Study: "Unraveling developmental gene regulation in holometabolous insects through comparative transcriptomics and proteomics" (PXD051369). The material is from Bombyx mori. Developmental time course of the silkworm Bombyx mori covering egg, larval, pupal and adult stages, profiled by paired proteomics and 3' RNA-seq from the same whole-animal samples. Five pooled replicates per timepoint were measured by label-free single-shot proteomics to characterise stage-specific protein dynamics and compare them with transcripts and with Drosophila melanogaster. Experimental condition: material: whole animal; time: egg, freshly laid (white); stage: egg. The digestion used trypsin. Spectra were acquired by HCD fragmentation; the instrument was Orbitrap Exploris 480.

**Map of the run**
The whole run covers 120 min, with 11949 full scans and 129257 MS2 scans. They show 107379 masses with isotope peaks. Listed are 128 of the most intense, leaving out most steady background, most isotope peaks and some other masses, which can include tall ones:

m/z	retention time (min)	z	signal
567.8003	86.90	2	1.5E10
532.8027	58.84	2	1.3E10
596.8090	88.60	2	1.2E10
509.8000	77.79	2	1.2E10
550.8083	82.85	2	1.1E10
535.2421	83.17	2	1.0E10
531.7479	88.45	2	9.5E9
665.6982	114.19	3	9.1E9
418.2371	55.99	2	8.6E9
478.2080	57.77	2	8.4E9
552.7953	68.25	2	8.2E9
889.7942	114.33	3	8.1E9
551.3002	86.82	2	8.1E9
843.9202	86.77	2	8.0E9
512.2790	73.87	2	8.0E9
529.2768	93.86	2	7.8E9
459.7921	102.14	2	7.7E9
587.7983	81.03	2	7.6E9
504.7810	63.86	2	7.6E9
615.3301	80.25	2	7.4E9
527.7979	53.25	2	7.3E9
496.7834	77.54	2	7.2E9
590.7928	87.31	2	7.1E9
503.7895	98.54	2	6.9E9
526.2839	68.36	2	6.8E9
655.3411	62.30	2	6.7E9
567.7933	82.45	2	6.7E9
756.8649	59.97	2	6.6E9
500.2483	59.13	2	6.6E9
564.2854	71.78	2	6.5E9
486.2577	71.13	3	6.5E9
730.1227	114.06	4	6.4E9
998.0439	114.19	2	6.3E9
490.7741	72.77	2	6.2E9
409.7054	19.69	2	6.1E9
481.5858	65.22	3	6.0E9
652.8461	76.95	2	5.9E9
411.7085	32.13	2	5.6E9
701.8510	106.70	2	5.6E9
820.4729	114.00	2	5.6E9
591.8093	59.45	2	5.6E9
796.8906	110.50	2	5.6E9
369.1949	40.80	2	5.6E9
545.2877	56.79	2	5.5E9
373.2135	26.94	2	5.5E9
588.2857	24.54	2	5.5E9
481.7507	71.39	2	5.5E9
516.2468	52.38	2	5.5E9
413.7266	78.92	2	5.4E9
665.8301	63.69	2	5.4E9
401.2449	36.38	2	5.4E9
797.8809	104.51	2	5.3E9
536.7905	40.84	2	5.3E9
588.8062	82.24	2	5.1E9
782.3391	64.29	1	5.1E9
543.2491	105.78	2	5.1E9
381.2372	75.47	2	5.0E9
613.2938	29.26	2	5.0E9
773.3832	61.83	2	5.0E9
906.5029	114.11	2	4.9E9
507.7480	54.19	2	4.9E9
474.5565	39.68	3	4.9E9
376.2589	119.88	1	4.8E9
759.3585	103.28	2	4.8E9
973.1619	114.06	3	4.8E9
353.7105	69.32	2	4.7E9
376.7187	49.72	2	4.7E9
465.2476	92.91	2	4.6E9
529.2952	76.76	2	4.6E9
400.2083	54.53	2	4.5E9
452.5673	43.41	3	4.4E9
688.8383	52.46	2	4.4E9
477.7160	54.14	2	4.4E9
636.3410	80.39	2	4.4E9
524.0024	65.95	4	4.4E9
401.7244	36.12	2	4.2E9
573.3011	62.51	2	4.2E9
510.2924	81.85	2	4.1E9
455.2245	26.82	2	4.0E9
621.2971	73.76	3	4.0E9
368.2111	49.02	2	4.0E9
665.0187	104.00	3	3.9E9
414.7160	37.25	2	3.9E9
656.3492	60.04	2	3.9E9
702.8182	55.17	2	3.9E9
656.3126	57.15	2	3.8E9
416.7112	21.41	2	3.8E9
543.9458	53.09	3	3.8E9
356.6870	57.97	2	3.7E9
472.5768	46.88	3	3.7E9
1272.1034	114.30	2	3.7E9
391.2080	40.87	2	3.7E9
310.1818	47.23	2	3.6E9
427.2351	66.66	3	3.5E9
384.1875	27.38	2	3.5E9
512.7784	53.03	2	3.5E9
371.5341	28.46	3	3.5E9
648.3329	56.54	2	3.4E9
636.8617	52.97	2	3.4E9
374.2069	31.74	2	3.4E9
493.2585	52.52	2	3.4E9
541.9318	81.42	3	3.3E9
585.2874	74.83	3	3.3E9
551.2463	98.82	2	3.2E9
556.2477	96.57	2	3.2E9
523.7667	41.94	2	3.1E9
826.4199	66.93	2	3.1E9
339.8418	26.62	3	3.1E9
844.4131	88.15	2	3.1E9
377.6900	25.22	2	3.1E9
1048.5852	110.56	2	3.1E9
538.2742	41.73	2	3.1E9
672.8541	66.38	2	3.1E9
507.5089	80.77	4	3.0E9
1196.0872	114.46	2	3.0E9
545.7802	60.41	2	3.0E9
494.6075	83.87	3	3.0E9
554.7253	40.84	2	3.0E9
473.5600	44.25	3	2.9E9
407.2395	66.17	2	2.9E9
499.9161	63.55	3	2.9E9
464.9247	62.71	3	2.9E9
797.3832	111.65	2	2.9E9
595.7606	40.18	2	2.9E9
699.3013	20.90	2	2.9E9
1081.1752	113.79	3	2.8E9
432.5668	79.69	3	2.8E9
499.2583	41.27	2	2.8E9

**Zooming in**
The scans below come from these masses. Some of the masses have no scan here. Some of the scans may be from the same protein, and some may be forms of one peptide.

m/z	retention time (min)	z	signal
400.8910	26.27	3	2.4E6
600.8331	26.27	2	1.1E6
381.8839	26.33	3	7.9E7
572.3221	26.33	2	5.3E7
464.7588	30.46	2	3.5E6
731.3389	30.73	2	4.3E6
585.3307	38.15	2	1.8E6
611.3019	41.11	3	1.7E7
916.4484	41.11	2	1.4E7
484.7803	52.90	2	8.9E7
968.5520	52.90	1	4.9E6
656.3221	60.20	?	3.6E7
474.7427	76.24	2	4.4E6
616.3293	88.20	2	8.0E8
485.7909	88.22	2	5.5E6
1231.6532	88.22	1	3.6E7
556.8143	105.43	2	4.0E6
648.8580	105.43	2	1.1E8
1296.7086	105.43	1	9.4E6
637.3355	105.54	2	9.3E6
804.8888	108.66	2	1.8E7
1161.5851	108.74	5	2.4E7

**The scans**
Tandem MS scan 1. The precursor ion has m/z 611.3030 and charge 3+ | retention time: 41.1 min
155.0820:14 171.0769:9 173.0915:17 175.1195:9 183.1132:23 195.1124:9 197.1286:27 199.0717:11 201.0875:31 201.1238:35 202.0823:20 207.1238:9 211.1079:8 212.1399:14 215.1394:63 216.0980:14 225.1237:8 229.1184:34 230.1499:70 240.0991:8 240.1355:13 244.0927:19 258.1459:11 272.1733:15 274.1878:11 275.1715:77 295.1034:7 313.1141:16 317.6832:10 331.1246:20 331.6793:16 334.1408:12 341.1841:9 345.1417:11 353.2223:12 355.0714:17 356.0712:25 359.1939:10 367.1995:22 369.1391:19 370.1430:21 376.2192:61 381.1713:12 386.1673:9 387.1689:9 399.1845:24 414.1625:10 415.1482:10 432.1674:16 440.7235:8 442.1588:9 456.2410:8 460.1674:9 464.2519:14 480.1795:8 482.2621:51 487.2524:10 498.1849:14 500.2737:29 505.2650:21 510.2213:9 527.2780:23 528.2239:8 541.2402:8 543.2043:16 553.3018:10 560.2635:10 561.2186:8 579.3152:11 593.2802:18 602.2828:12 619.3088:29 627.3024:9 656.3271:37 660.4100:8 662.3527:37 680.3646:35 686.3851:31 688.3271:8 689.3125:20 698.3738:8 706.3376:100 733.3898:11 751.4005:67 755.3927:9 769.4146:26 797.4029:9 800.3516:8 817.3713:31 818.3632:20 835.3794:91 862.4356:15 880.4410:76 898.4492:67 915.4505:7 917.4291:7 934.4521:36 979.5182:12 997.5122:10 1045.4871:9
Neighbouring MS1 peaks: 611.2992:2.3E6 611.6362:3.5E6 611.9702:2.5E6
Peptide call: EIKEPTAEVESNETKQ
Reliability: 0.99
Fragment ions: 275.1715 -> y2, 376.2192 -> y3, 505.2650 -> y4, 619.3088 -> y5, 706.3376 -> y6, 835.3794 -> y7, 934.4521 -> y8, 500.2737 -> b4, 698.3738 -> b6, 769.4146 -> b7, 898.4492 -> b8, 997.5122 -> b9, 258.1459 -> y2-NH3, 359.1939 -> y3-NH3, 487.2524 -> y4-H2O, 602.2828 -> y5-NH3, 688.3271 -> y6-H2O, 689.3125 -> y6-NH3, 817.3713 -> y7-H2O, 818.3632 -> y7-NH3, 917.4291 -> y8-NH3, 1045.4871 -> y9-H2O, 225.1237 -> b2-H2O, 353.2223 -> b3-H2O, 482.2621 -> b4-H2O, 579.3152 -> b5-H2O, 680.3646 -> b6-H2O, 751.4005 -> b7-H2O, 880.4410 -> b8-H2O, 440.7235 -> b8-H2O(2+), 979.5182 -> b9-H2O, 215.1394 -> a2, 155.0820 -> int(TA-H2O), 173.0915 -> int(TA), 201.0875 -> int(AE), 201.1238 -> int(EV-CO), 202.0823 -> int(SN), 211.1079 -> int(EV-H2O), 212.1399 -> int(TK-H2O), 216.0980 -> int(NE-CO), 229.1184 -> int(EV), 230.1499 -> int(TK), 244.0927 -> int(NE), 313.1141 -> int(ESN-H2O), 331.1246 -> int(ESN), 345.1417 -> int(NET), 460.1674 -> int(ESNE), 627.3024 -> int(PTAEVE)

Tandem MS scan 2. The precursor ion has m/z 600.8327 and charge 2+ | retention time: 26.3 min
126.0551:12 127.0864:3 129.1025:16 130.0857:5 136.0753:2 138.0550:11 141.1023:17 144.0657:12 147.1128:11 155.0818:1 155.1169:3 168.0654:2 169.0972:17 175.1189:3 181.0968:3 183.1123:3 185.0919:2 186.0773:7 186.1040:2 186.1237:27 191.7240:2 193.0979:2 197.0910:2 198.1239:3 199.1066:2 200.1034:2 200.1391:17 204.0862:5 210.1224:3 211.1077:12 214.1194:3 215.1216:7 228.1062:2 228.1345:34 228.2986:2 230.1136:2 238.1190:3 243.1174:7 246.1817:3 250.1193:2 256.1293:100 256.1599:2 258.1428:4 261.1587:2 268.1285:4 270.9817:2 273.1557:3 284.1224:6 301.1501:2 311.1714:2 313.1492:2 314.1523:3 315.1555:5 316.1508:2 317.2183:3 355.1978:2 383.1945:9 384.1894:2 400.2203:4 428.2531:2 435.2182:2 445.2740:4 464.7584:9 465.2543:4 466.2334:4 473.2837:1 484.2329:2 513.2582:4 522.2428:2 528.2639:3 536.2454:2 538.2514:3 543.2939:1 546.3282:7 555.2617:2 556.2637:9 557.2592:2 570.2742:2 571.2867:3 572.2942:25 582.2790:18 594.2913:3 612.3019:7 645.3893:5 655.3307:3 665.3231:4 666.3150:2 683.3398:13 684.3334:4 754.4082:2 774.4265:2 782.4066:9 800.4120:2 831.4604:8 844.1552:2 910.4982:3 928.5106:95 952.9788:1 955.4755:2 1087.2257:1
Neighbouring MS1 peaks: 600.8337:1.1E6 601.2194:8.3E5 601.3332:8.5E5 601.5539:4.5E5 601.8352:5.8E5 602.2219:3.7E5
Peptide call: SK(+57.02)PGEVTQAVK
Reliability: 0.55
Lower-ranked matches: (+57.02)-SKPGEVTQAVK, 0.20
Fragment ions, assuming the first: 147.1128 -> y1, 246.1817 -> y2, 317.2183 -> y3, 445.2740 -> y4, 546.3282 -> y5, 645.3893 -> y6, 774.4265 -> y7, 831.4604 -> y8, 928.5106 -> y9, 464.7584 -> y9(2+), 273.1557 -> b2, 556.2637 -> b5, 655.3307 -> b6, 955.4755 -> b9, 129.1025 -> y1-H2O, 130.0857 -> y1-NH3, 428.2531 -> y4-NH3, 910.4982 -> y9-H2O, 256.1293 -> b2-NH3, 538.2514 -> b5-H2O, 284.1224 -> int(PGE), 301.1501 -> int(TQA), 383.1945 -> int(PGEV), 400.2203 -> int(VTQA), 612.3019 -> int(PGEVTQ)

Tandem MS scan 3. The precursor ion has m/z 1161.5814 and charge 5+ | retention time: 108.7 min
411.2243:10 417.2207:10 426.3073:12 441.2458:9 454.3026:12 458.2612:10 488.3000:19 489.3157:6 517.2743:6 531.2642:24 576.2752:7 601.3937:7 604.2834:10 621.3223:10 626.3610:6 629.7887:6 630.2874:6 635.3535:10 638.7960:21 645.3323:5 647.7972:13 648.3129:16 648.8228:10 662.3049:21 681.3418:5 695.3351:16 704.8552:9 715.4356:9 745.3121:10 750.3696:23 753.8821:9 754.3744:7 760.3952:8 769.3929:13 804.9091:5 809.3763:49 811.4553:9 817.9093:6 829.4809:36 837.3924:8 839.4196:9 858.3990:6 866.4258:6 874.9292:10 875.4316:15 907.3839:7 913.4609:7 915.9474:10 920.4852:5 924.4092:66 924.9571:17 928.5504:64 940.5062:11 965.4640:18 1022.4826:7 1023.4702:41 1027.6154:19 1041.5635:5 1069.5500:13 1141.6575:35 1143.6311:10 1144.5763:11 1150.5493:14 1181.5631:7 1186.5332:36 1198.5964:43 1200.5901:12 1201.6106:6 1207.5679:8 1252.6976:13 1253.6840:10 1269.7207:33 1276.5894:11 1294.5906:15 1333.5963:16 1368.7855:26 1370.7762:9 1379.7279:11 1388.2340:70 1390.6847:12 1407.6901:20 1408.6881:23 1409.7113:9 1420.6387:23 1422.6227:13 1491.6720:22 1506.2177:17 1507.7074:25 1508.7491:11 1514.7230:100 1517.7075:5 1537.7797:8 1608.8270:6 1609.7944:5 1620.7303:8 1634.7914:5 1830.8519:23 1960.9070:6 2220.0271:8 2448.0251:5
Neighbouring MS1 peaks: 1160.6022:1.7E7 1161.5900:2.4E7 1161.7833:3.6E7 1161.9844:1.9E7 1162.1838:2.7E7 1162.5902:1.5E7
Peptide call: not identified

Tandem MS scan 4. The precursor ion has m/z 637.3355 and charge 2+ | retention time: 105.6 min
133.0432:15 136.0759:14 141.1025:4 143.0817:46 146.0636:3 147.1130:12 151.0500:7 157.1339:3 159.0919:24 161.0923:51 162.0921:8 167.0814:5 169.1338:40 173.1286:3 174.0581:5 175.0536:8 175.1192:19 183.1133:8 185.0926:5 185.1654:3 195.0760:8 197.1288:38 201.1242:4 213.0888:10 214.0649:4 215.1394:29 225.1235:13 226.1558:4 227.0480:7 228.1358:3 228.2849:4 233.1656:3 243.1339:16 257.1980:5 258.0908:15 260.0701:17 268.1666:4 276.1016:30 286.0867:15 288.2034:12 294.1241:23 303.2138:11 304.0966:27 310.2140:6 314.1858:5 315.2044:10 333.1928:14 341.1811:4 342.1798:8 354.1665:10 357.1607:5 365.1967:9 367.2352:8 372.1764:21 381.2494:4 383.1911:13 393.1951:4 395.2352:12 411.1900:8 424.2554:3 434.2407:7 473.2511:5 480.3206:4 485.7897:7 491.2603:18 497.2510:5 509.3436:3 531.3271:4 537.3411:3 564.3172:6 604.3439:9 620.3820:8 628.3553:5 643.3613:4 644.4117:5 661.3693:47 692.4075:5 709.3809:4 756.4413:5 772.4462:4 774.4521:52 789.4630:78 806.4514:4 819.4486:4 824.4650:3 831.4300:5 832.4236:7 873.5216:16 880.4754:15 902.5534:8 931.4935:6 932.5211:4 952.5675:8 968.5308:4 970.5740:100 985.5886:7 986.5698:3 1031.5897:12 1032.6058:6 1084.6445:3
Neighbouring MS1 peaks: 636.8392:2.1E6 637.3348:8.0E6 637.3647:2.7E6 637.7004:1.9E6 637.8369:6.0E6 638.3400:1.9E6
Peptide call: (+42.01)-TC(+57.02)PVIGLGTWK
Reliability: 0.90
Fragment ions: 147.1130 -> y1, 333.1928 -> y2, 434.2407 -> y3, 491.2603 -> y4, 604.3439 -> y5, 661.3693 -> y6, 774.4521 -> y7, 873.5216 -> y8, 970.5740 -> y9, 485.7897 -> y9(2+), 304.0966 -> b2, 473.2511 -> y4-H2O, 643.3613 -> y6-H2O, 756.4413 -> y7-H2O, 952.5675 -> y9-H2O, 286.0867 -> b2-H2O, 276.1016 -> a2, 228.1358 -> int(GLG), 310.2140 -> int(PVI), 357.1607 -> int(C(+57.02)PV), 367.2352 -> int(PVIG), 480.3206 -> int(PVIGL), 537.3411 -> int(PVIGLG), 133.0432 -> imm(C(cam)), 159.0919 -> imm(W)

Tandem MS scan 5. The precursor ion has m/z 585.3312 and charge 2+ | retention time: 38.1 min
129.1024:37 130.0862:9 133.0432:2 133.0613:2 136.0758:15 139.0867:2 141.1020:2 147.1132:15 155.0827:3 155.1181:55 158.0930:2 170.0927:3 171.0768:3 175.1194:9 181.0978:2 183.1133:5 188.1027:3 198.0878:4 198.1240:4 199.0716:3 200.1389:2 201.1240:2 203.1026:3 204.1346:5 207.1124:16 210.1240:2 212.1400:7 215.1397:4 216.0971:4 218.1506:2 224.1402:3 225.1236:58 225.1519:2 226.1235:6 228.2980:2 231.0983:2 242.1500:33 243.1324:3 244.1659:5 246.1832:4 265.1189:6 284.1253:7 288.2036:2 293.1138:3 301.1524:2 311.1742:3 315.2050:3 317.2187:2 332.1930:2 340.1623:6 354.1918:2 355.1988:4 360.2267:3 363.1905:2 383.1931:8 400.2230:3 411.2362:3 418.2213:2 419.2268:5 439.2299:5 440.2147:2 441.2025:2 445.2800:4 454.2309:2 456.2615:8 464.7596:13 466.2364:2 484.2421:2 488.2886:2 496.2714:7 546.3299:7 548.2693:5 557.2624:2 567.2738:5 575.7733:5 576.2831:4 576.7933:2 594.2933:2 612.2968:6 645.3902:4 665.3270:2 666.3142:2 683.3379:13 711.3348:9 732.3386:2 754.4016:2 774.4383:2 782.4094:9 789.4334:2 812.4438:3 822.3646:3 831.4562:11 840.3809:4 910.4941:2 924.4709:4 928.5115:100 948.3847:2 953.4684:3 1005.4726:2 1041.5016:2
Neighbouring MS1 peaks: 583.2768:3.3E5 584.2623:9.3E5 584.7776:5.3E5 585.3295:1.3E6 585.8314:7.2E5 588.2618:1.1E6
Peptide call: (+26.02)-SKPGEVTQAVK
Reliability: 0.75
Fragment ions: 147.1132 -> y1, 246.1832 -> y2, 317.2187 -> y3, 445.2800 -> y4, 546.3299 -> y5, 645.3902 -> y6, 774.4383 -> y7, 831.4562 -> y8, 928.5115 -> y9, 464.7596 -> y9(2+), 242.1500 -> b2, 363.1905 -> b7(2+), 924.4709 -> b9, 129.1024 -> y1-H2O, 130.0862 -> y1-NH3, 910.4941 -> y9-H2O, 224.1402 -> b2-H2O, 225.1236 -> b2-NH3, 354.1918 -> b7-H2O(2+), 418.2213 -> b8-H2O(2+), 454.2309 -> b9-NH3(2+), 155.0827 -> int(PG), 183.1133 -> int(VT-H2O), 201.1240 -> int(VT), 284.1253 -> int(PGE), 301.1524 -> int(TQA), 383.1931 -> int(PGEV), 400.2230 -> int(VTQA), 484.2421 -> int(PGEVT), 612.2968 -> int(PGEVTQ)

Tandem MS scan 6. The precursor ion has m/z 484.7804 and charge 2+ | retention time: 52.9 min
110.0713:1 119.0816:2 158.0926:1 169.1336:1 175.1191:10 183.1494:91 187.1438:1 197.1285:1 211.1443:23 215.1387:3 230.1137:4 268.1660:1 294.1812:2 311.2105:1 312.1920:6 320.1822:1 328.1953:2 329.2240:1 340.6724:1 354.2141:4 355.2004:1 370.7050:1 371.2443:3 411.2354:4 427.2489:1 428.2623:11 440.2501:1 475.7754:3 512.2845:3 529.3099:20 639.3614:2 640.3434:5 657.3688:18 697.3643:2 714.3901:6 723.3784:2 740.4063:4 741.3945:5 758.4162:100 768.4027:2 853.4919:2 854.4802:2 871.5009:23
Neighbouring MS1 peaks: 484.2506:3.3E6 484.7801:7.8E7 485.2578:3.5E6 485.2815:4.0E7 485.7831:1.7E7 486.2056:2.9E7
Peptide call: PITQTGPVR
Reliability: 0.99
Fragment ions: 175.1191 -> y1, 371.2443 -> y3, 428.2623 -> y4, 529.3099 -> y5, 657.3688 -> y6, 758.4162 -> y7, 871.5009 -> y8, 211.1443 -> b2, 312.1920 -> b3, 440.2501 -> b4, 158.0926 -> y1-NH3, 354.2141 -> y3-NH3, 411.2354 -> y4-NH3, 512.2845 -> y5-NH3, 639.3614 -> y6-H2O, 640.3434 -> y6-NH3, 320.1822 -> y6-H2O(2+), 740.4063 -> y7-H2O, 741.3945 -> y7-NH3, 370.7050 -> y7-H2O(2+), 853.4919 -> y8-H2O, 854.4802 -> y8-NH3, 427.2489 -> y8-H2O(2+), 294.1812 -> b3-H2O, 183.1494 -> a2, 475.7754 -> precursor-H2O(2+), 169.1336 -> int(PV-CO), 187.1438 -> int(IT-CO), 197.1285 -> int(PV), 215.1387 -> int(IT), 230.1137 -> int(TQ), 355.2004 -> int(TGPV)

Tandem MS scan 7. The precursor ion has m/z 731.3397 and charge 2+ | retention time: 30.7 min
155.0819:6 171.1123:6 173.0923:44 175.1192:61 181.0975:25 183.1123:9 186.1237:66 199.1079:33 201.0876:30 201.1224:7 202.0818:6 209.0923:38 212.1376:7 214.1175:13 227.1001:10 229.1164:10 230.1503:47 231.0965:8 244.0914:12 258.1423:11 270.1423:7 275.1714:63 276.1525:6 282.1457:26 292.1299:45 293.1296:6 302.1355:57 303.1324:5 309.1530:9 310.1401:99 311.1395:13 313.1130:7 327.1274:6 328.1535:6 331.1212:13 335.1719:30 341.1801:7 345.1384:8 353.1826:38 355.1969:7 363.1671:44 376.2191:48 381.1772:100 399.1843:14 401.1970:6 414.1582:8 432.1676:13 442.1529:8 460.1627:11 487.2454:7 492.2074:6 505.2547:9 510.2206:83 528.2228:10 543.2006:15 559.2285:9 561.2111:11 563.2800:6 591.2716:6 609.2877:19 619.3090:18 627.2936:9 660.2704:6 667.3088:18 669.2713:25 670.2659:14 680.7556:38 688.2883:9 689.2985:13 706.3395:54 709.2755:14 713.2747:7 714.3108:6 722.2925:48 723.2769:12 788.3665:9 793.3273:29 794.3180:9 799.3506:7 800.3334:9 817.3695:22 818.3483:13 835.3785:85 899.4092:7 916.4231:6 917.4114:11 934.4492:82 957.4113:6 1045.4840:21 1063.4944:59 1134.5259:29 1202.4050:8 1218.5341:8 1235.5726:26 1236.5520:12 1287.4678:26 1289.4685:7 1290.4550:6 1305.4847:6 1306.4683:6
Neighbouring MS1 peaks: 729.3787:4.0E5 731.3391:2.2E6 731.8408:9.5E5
Relative to scan 1, the neutral mass is about 370.22 Da lighter. Shared peaks include scan 1's y2, y3, y4, y5, y6, y7 and y8. Shifted by that mass: scan 1's b6 to 328.1535 (b3 here), b7 to 399.1843 (b4 here), b8 to 528.2228 (b5 here), b9 to 627.2936 (b6 here).
Peptide call: EPTAEVESNETKQ
Reliability: 0.99
Fragment ions: 275.1714 -> y2, 376.2191 -> y3, 505.2547 -> y4, 619.3090 -> y5, 706.3395 -> y6, 835.3785 -> y7, 934.4492 -> y8, 1063.4944 -> y9, 1134.5259 -> y10, 1235.5726 -> y11, 227.1001 -> b2, 328.1535 -> b3, 399.1843 -> b4, 528.2228 -> b5, 627.2936 -> b6, 957.4113 -> b9, 258.1423 -> y2-NH3, 487.2454 -> y4-H2O, 689.2985 -> y6-NH3, 817.3695 -> y7-H2O, 818.3483 -> y7-NH3, 916.4231 -> y8-H2O, 917.4114 -> y8-NH3, 1045.4840 -> y9-H2O, 1218.5341 -> y11-NH3, 209.0923 -> b2-H2O, 310.1401 -> b3-H2O, 381.1772 -> b4-H2O, 510.2206 -> b5-H2O, 609.2877 -> b6-H2O, 199.1079 -> a2, 155.0819 -> int(TA-H2O), 173.0923 -> int(TA), 201.0876 -> int(AE), 201.1224 -> int(EV-CO), 202.0818 -> int(SN), 212.1376 -> int(TK-H2O), 229.1164 -> int(EV), 230.1503 -> int(TK), 231.0965 -> int(ET), 244.0914 -> int(NE), 270.1423 -> int(PTA), 302.1355 -> int(TAE), 327.1274 -> int(NET-H2O), 345.1384 -> int(NET)

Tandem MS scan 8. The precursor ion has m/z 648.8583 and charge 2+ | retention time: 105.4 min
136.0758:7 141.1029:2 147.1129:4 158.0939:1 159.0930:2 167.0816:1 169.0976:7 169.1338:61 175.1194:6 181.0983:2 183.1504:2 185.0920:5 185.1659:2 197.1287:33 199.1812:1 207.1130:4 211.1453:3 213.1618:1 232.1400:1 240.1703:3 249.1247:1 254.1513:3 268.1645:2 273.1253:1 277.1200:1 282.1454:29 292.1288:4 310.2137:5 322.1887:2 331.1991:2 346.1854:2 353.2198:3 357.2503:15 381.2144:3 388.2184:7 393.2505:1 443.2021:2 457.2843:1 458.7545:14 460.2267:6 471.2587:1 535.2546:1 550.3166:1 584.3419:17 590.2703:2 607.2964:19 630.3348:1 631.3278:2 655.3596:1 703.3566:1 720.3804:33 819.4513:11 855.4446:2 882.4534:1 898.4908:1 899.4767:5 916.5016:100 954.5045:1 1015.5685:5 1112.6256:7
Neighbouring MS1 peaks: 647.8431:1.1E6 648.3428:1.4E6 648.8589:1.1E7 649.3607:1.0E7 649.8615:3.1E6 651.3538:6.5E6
Peptide call: (+42.01)-AAPVPVIFNNGR
Reliability: 0.99
Fragment ions: 175.1194 -> y1, 232.1400 -> y2, 346.1854 -> y3, 460.2267 -> y4, 607.2964 -> y5, 720.3804 -> y6, 819.4513 -> y7, 916.5016 -> y8, 458.7545 -> y8(2+), 1015.5685 -> y9, 1112.6256 -> y10, 185.0920 -> b2, 282.1454 -> b3, 381.2144 -> b4, 158.0939 -> y1-NH3, 443.2021 -> y4-NH3, 590.2703 -> y5-NH3, 703.3566 -> y6-NH3, 899.4767 -> y8-NH3, 167.0816 -> b2-H2O, 254.1513 -> a3, 353.2198 -> a4, 141.1029 -> int(AP-CO), 169.0976 -> int(AP), 169.1338 -> int(PV-CO), 185.1659 -> int(VI-CO), 197.1287 -> int(PV), 213.1618 -> int(VI), 268.1645 -> int(APV), 310.2137 -> int(PVI), 393.2505 -> int(PVPV), 457.2843 -> int(PVIF)

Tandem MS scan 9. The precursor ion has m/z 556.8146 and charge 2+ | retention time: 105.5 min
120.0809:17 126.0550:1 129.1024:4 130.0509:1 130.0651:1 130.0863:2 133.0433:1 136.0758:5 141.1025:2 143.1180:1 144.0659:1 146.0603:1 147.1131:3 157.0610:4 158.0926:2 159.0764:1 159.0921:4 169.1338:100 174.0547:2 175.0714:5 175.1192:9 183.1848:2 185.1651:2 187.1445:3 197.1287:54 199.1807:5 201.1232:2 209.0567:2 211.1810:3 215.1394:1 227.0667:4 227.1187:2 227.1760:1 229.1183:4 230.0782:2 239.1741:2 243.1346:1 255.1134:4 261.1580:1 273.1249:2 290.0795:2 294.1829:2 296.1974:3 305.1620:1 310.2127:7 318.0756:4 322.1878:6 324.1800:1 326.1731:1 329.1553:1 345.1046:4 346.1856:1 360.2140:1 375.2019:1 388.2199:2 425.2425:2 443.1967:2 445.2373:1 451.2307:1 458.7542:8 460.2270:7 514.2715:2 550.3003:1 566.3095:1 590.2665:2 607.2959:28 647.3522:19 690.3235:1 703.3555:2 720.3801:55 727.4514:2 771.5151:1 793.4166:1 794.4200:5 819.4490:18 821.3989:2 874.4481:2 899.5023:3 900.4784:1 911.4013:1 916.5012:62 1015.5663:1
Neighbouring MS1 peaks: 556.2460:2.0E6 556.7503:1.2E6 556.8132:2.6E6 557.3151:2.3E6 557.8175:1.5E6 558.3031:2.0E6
Compared with scan 8, this peptide measures about 184.09 Da lighter. The two peak together, so the shorter may have broken off the longer in the ion source. The peaks in common include scan 8's y3, y4, y5, y6, y7, y8, y8(2+) and y9. Moved by the same mass: scan 8's b4 to 197.1287 (b2 here).
Peptide call: PVPVIFNNGR
Reliability: 0.99
Fragment ions: 175.1192 -> y1, 346.1856 -> y3, 460.2270 -> y4, 607.2959 -> y5, 720.3801 -> y6, 819.4490 -> y7, 916.5012 -> y8, 458.7542 -> y8(2+), 1015.5663 -> y9, 197.1287 -> b2, 294.1829 -> b3, 158.0926 -> y1-NH3, 329.1553 -> y3-NH3, 443.1967 -> y4-NH3, 590.2665 -> y5-NH3, 703.3555 -> y6-NH3, 169.1338 -> a2, 261.1580 -> int(IF), 296.1974 -> int(VPV), 310.2127 -> int(PVI), 375.2019 -> int(IFN), 120.0809 -> imm(F)

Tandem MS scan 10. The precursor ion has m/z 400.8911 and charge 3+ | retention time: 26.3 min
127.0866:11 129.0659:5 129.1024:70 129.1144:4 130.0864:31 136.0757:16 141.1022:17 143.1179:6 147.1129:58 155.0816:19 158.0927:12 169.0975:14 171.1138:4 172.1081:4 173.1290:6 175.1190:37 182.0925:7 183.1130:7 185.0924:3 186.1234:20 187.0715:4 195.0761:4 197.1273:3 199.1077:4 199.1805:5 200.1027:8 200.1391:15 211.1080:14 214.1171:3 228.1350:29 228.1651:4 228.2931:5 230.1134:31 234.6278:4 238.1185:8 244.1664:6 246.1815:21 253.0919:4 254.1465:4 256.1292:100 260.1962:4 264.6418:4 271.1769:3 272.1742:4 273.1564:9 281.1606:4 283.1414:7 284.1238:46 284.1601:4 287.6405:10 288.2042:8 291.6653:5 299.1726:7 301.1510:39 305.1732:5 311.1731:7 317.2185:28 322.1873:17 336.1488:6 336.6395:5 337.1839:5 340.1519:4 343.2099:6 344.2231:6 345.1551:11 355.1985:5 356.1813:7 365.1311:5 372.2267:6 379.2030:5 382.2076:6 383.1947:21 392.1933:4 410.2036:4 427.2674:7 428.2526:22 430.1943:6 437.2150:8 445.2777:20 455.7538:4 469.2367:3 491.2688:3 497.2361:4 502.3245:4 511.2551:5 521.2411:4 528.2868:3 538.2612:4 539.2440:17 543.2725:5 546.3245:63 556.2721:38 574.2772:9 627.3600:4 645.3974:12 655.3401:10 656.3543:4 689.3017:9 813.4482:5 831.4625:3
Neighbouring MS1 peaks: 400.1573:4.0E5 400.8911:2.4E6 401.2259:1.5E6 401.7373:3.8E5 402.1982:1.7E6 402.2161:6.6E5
Peptide call: (+57.02)-SKPGEVTQAVK
Reliability: 0.40
Lower-ranked matches: SK(+57.02)PGEVTQAVK, 0.35
Fragment ions, assuming the first: 147.1129 -> y1, 246.1815 -> y2, 317.2185 -> y3, 445.2777 -> y4, 546.3245 -> y5, 645.3974 -> y6, 831.4625 -> y8, 273.1564 -> b2, 214.1171 -> b4(2+), 556.2721 -> b5, 655.3401 -> b6, 129.1024 -> y1-H2O, 130.0864 -> y1-NH3, 427.2674 -> y4-H2O, 428.2526 -> y4-NH3, 813.4482 -> y8-H2O, 455.7538 -> y9-H2O(2+), 256.1292 -> b2-NH3, 410.2036 -> b4-NH3, 538.2612 -> b5-H2O, 539.2440 -> b5-NH3, 469.2367 -> b9-H2O(2+), 283.1414 -> int(TQA-H2O), 284.1238 -> int(PGE), 299.1726 -> int(QAV), 301.1510 -> int(TQA), 383.1947 -> int(PGEV)

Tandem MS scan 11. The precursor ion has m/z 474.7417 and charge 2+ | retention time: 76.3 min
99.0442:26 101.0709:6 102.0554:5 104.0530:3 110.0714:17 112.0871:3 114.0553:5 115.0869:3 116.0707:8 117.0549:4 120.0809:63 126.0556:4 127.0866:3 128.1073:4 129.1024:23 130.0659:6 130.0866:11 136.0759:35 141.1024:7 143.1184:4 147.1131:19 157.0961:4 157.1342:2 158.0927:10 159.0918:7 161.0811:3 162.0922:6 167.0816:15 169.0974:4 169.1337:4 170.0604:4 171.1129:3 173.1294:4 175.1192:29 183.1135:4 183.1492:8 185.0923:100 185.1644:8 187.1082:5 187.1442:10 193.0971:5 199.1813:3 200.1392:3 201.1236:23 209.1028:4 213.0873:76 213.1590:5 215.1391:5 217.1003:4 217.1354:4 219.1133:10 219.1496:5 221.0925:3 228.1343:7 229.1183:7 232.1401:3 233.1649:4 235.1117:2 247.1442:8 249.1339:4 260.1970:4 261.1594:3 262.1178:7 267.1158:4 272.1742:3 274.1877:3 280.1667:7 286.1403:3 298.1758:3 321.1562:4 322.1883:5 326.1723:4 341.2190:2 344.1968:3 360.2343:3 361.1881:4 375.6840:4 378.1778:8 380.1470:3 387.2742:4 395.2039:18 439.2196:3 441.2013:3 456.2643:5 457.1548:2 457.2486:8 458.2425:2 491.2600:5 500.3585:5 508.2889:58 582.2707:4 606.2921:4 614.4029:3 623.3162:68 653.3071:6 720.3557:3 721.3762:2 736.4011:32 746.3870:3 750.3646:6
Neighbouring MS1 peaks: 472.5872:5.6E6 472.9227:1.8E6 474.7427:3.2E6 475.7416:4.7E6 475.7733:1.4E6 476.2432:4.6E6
Peptide call: (+26.02)-DAIDIGYR
Reliability: 0.85
Fragment ions: 175.1192 -> y1, 395.2039 -> y3, 508.2889 -> y4, 623.3162 -> y5, 736.4011 -> y6, 213.0873 -> b2, 326.1723 -> b3, 441.2013 -> b4, 158.0927 -> y1-NH3, 321.1562 -> y2-NH3, 378.1778 -> y3-NH3, 491.2600 -> y4-NH3, 606.2921 -> y5-NH3, 114.0553 -> a1, 185.0923 -> a2, 298.1758 -> a3, 143.1184 -> int(IG-CO), 171.1129 -> int(IG), 193.0971 -> int(GY-CO), 201.1236 -> int(ID-CO), 221.0925 -> int(GY), 229.1183 -> int(ID), 286.1403 -> int(DIG), 112.0871 -> imm(R-NH3), 136.0759 -> imm(Y)

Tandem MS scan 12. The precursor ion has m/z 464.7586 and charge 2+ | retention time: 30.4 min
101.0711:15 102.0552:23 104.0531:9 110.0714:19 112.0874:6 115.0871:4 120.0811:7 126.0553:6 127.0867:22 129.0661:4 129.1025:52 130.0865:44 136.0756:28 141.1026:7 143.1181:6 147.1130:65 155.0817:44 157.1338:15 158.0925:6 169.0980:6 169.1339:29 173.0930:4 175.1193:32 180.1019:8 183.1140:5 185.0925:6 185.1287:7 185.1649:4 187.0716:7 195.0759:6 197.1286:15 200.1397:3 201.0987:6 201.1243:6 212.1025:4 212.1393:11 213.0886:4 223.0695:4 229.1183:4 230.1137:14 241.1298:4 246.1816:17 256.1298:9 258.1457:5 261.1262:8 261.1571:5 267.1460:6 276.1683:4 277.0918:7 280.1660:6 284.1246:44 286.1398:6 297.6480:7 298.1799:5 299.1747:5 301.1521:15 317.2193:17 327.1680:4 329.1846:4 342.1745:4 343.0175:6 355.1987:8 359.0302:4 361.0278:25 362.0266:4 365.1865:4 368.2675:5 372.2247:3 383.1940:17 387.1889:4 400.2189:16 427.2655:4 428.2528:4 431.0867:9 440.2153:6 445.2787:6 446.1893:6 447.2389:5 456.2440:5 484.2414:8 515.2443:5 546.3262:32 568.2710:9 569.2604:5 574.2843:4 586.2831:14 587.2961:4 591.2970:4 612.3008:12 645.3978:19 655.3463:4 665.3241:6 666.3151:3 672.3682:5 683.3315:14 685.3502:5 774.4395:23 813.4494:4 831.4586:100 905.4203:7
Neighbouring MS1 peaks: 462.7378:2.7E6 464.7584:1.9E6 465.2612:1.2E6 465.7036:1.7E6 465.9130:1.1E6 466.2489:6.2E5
Peptide call: PGEVTQAVK
Reliability: 0.99
Fragment ions: 147.1130 -> y1, 246.1816 -> y2, 317.2193 -> y3, 445.2787 -> y4, 546.3262 -> y5, 645.3978 -> y6, 774.4395 -> y7, 831.4586 -> y8, 155.0817 -> b2, 284.1246 -> b3, 383.1940 -> b4, 484.2414 -> b5, 612.3008 -> b6, 683.3315 -> b7, 129.1025 -> y1-H2O, 130.0865 -> y1-NH3, 427.2655 -> y4-H2O, 428.2528 -> y4-NH3, 813.4494 -> y8-H2O, 365.1865 -> b4-H2O, 665.3241 -> b7-H2O, 666.3151 -> b7-NH3, 127.0867 -> a2, 256.1298 -> a3, 355.1987 -> a4, 655.3463 -> a7, 456.2440 -> precursor-NH3(2+), 183.1140 -> int(VT-H2O), 187.0716 -> int(GE), 201.1243 -> int(VT), 212.1025 -> int(TQ-H2O), 229.1183 -> int(EV), 230.1137 -> int(TQ), 286.1398 -> int(GEV), 299.1747 -> int(QAV), 301.1521 -> int(TQA), 329.1846 -> int(VTQ), 387.1889 -> int(GEVT), 400.2189 -> int(VTQA), 101.0711 -> imm(Q), 102.0552 -> imm(E)

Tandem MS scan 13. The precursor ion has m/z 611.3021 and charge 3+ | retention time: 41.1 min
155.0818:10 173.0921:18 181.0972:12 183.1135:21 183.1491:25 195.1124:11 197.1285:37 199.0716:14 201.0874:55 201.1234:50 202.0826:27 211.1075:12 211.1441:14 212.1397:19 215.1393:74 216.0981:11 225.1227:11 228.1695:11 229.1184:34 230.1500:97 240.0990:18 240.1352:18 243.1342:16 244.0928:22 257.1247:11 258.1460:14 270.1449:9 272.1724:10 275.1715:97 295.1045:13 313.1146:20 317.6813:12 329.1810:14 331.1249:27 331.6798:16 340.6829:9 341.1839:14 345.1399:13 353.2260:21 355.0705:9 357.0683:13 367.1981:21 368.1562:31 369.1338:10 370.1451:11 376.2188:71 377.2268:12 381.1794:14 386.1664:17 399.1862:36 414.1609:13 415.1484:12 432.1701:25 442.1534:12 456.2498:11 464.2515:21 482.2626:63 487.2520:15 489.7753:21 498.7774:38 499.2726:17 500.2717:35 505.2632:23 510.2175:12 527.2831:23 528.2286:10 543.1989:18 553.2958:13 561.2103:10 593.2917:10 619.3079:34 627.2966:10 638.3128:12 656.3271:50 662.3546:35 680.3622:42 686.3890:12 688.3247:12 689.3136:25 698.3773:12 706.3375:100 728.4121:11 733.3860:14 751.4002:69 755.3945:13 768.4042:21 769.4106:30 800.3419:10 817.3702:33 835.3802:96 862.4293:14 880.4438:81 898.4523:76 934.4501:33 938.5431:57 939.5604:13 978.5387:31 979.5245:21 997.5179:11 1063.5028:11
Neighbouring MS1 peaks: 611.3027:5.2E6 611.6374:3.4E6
The same precursor as scan 1 and at about the same time. Shared peaks include that scan's b9, y2, y3, y4, y5, y6, y7 and y8.
Peptide call: EIKEPTAEVESNETKQ
Reliability: 0.99
Fragment ions: 275.1715 -> y2, 376.2188 -> y3, 505.2632 -> y4, 619.3079 -> y5, 706.3375 -> y6, 835.3802 -> y7, 934.4501 -> y8, 243.1342 -> b2, 500.2717 -> b4, 698.3773 -> b6, 769.4106 -> b7, 898.4523 -> b8, 997.5179 -> b9, 258.1460 -> y2-NH3, 487.2520 -> y4-H2O, 688.3247 -> y6-H2O, 689.3136 -> y6-NH3, 817.3702 -> y7-H2O, 225.1227 -> b2-H2O, 482.2626 -> b4-H2O, 680.3622 -> b6-H2O, 340.6829 -> b6-H2O(2+), 751.4002 -> b7-H2O, 880.4438 -> b8-H2O, 215.1393 -> a2, 155.0818 -> int(TA-H2O), 173.0921 -> int(TA), 201.0874 -> int(AE), 201.1234 -> int(EV-CO), 202.0826 -> int(SN), 211.1075 -> int(EV-H2O), 212.1397 -> int(TK-H2O), 216.0981 -> int(NE-CO), 229.1184 -> int(EV), 230.1500 -> int(TK), 244.0928 -> int(NE), 270.1449 -> int(PTA), 313.1146 -> int(ESN-H2O), 331.1249 -> int(ESN), 345.1399 -> int(NET), 399.1862 -> int(EPTA), 432.1701 -> int(SNET), 627.2966 -> int(PTAEVE)

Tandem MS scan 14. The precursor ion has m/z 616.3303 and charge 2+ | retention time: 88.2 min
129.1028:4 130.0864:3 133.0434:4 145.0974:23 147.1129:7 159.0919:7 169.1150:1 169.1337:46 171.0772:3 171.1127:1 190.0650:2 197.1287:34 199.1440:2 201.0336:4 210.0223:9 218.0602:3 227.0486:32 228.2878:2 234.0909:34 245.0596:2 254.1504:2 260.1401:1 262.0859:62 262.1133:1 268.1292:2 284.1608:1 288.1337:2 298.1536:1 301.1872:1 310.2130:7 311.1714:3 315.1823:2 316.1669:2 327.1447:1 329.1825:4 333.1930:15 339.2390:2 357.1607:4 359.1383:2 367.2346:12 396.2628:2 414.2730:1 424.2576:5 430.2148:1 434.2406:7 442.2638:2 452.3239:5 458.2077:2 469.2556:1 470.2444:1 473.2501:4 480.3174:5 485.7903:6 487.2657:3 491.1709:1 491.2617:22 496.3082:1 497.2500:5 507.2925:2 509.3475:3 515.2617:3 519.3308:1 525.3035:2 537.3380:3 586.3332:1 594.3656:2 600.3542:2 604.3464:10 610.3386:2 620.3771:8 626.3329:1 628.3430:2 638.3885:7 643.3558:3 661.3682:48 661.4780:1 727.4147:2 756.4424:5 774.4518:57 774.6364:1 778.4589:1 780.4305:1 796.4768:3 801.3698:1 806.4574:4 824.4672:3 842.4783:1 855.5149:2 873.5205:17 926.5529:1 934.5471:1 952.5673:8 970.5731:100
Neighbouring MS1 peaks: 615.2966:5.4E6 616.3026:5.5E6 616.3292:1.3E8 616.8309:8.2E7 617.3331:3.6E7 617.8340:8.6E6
Against scan 4, the neutral mass is about 42.01 Da lighter. The peaks in common include scan 4's y3, y4, y5, y6, y7, y8, y9 and y9(2+). Shifted by that mass: that scan's b2 to 262.0859.
Peptide call: TC(+57.02)PVIGLGTWK
Reliability: 0.99
Fragment ions: 147.1129 -> y1, 333.1930 -> y2, 434.2406 -> y3, 491.2617 -> y4, 604.3464 -> y5, 661.3682 -> y6, 774.4518 -> y7, 873.5205 -> y8, 970.5731 -> y9, 485.7903 -> y9(2+), 262.0859 -> b2, 359.1383 -> b3, 458.2077 -> b4, 129.1028 -> y1-H2O, 130.0864 -> y1-NH3, 315.1823 -> y2-H2O, 316.1669 -> y2-NH3, 473.2501 -> y4-H2O, 586.3332 -> y5-H2O, 643.3558 -> y6-H2O, 756.4424 -> y7-H2O, 855.5149 -> y8-H2O, 952.5673 -> y9-H2O, 234.0909 -> a2, 430.2148 -> a4, 169.1337 -> int(PV-CO), 171.1127 -> int(IG), 197.1287 -> int(PV), 260.1401 -> int(TW-CO), 288.1337 -> int(TW), 310.2130 -> int(PVI), 329.1825 -> int(GLGT), 357.1607 -> int(C(+57.02)PV), 367.2346 -> int(PVIG), 470.2444 -> int(C(+57.02)PVI), 480.3174 -> int(PVIGL), 537.3380 -> int(PVIGLG), 133.0434 -> imm(C(cam)), 159.0919 -> imm(W)

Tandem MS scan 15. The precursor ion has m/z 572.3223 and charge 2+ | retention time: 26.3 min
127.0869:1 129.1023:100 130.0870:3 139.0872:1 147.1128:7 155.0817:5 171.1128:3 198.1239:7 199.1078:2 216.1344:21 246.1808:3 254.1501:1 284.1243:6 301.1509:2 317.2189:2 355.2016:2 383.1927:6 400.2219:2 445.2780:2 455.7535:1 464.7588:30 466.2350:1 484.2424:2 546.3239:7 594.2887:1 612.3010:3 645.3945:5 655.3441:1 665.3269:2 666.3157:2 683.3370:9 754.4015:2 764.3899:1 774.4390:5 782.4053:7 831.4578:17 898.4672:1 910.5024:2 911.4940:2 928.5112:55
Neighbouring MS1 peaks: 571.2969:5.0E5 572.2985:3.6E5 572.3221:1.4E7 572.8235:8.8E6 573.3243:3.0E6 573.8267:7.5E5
Against scan 12, this peptide measures about 215.13 Da heavier. Recurring here: that scan's y1, y2, y3, y4, y5, y6, y7 and y8. Moved by the same mass: scan 12's b7 to 898.4672 (b9 here).
Peptide call: SKPGEVTQAVK
Reliability: 0.99
Fragment ions: 147.1128 -> y1, 246.1808 -> y2, 317.2189 -> y3, 445.2780 -> y4, 546.3239 -> y5, 645.3945 -> y6, 774.4390 -> y7, 831.4578 -> y8, 928.5112 -> y9, 464.7588 -> y9(2+), 216.1344 -> b2, 898.4672 -> b9, 129.1023 -> y1-H2O, 130.0870 -> y1-NH3, 910.5024 -> y9-H2O, 455.7535 -> y9-H2O(2+), 198.1239 -> b2-H2O, 199.1078 -> b2-NH3, 127.0869 -> int(PG-CO), 155.0817 -> int(PG), 171.1128 -> int(AV), 284.1243 -> int(PGE), 301.1509 -> int(TQA), 383.1927 -> int(PGEV), 400.2219 -> int(VTQA), 484.2424 -> int(PGEVT), 612.3010 -> int(PGEVTQ)

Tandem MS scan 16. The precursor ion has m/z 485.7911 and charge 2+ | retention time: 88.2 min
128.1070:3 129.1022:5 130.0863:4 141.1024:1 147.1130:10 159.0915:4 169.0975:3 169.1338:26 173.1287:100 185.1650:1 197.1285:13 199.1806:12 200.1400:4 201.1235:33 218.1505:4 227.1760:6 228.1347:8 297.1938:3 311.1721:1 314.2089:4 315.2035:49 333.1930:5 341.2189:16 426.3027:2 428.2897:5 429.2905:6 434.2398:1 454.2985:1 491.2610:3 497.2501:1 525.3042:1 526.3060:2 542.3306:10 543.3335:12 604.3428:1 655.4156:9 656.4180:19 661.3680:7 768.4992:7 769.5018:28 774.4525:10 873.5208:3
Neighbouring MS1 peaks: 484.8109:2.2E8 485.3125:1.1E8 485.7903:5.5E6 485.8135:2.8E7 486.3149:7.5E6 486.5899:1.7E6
Against scan 14, the neutral mass is about 261.08 Da lighter. The two peak together, so the shorter may have broken off the longer in the ion source. Shared peaks include scan 14's y1, y2, y3, y4, y5, y6, y7 and y8. Shifted by that mass: scan 14's b4 to 197.1285 (b2 here).
Peptide call: PVIGLGTWK
Reliability: 0.99
Fragment ions: 147.1130 -> y1, 333.1930 -> y2, 434.2398 -> y3, 491.2610 -> y4, 604.3428 -> y5, 661.3680 -> y6, 774.4525 -> y7, 873.5208 -> y8, 197.1285 -> b2, 129.1022 -> y1-H2O, 130.0863 -> y1-NH3, 169.1338 -> a2, 159.0915 -> imm(W)

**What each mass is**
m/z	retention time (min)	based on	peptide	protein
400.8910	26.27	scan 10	(+57.02)-SKPGEVTQAVK (only a guess)	NADP-dependent oxidoreductase domain-containing protein (A0A8R2ALZ1), if the peptide is right
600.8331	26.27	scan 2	SK(+57.02)PGEVTQAVK (uncertain)	NADP-dependent oxidoreductase domain-containing protein (A0A8R2ALZ1), if the peptide is right
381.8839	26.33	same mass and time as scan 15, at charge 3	SKPGEVTQAVK	NADP-dependent oxidoreductase domain-containing protein (A0A8R2ALZ1)
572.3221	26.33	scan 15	SKPGEVTQAVK	NADP-dependent oxidoreductase domain-containing protein (A0A8R2ALZ1)
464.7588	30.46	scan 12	PGEVTQAVK	NADP-dependent oxidoreductase domain-containing protein (A0A8R2ALZ1)
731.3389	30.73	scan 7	EPTAEVESNETKQ	Hsp20.1
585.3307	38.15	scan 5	(+26.02)-SKPGEVTQAVK (uncertain)	NADP-dependent oxidoreductase domain-containing protein (A0A8R2ALZ1), if the peptide is right
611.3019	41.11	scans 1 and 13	EIKEPTAEVESNETKQ	Hsp20.1
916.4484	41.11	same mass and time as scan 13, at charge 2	EIKEPTAEVESNETKQ	Hsp20.1
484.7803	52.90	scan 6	PITQTGPVR	Hsp20.1
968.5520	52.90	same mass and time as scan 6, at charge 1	PITQTGPVR	Hsp20.1
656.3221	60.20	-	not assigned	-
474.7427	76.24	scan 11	(+26.02)-DAIDIGYR	NADP-dependent oxidoreductase domain-containing protein (A0A8R2ALZ1)
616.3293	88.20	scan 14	TC(+57.02)PVIGLGTWK	NADP-dependent oxidoreductase domain-containing protein (A0A8R2ALZ1)
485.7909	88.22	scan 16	PVIGLGTWK	NADP-dependent oxidoreductase domain-containing protein (A0A8R2ALZ1)
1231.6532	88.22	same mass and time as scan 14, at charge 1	TC(+57.02)PVIGLGTWK	NADP-dependent oxidoreductase domain-containing protein (A0A8R2ALZ1)
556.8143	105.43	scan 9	PVPVIFNNGR	NADP-dependent oxidoreductase domain-containing protein (A0A8R2ALZ1)
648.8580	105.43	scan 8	(+42.01)-AAPVPVIFNNGR	NADP-dependent oxidoreductase domain-containing protein (A0A8R2ALZ1)
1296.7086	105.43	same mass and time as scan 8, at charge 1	(+42.01)-AAPVPVIFNNGR	NADP-dependent oxidoreductase domain-containing protein (A0A8R2ALZ1)
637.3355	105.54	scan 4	(+42.01)-TC(+57.02)PVIGLGTWK	NADP-dependent oxidoreductase domain-containing protein (A0A8R2ALZ1)
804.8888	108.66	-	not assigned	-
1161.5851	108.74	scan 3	not assigned	-

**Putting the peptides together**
- Scans 1, 6, 7 and 13: 3 peptides of Heat shock protein hsp20.1 (Hsp20.1, Q5R1P6). These scans cover residues 153-161 and 163-178 of its 178 residues.
- Scans 4, 8, 9, 11, 12, 14, 15 and 16: 7 peptides of NADP-dependent oxidoreductase domain-containing protein (A0A8R2ALZ1). These scans cover residues 2-43 of its 315 residues. Scans 2, 5 and 10 may belong here too.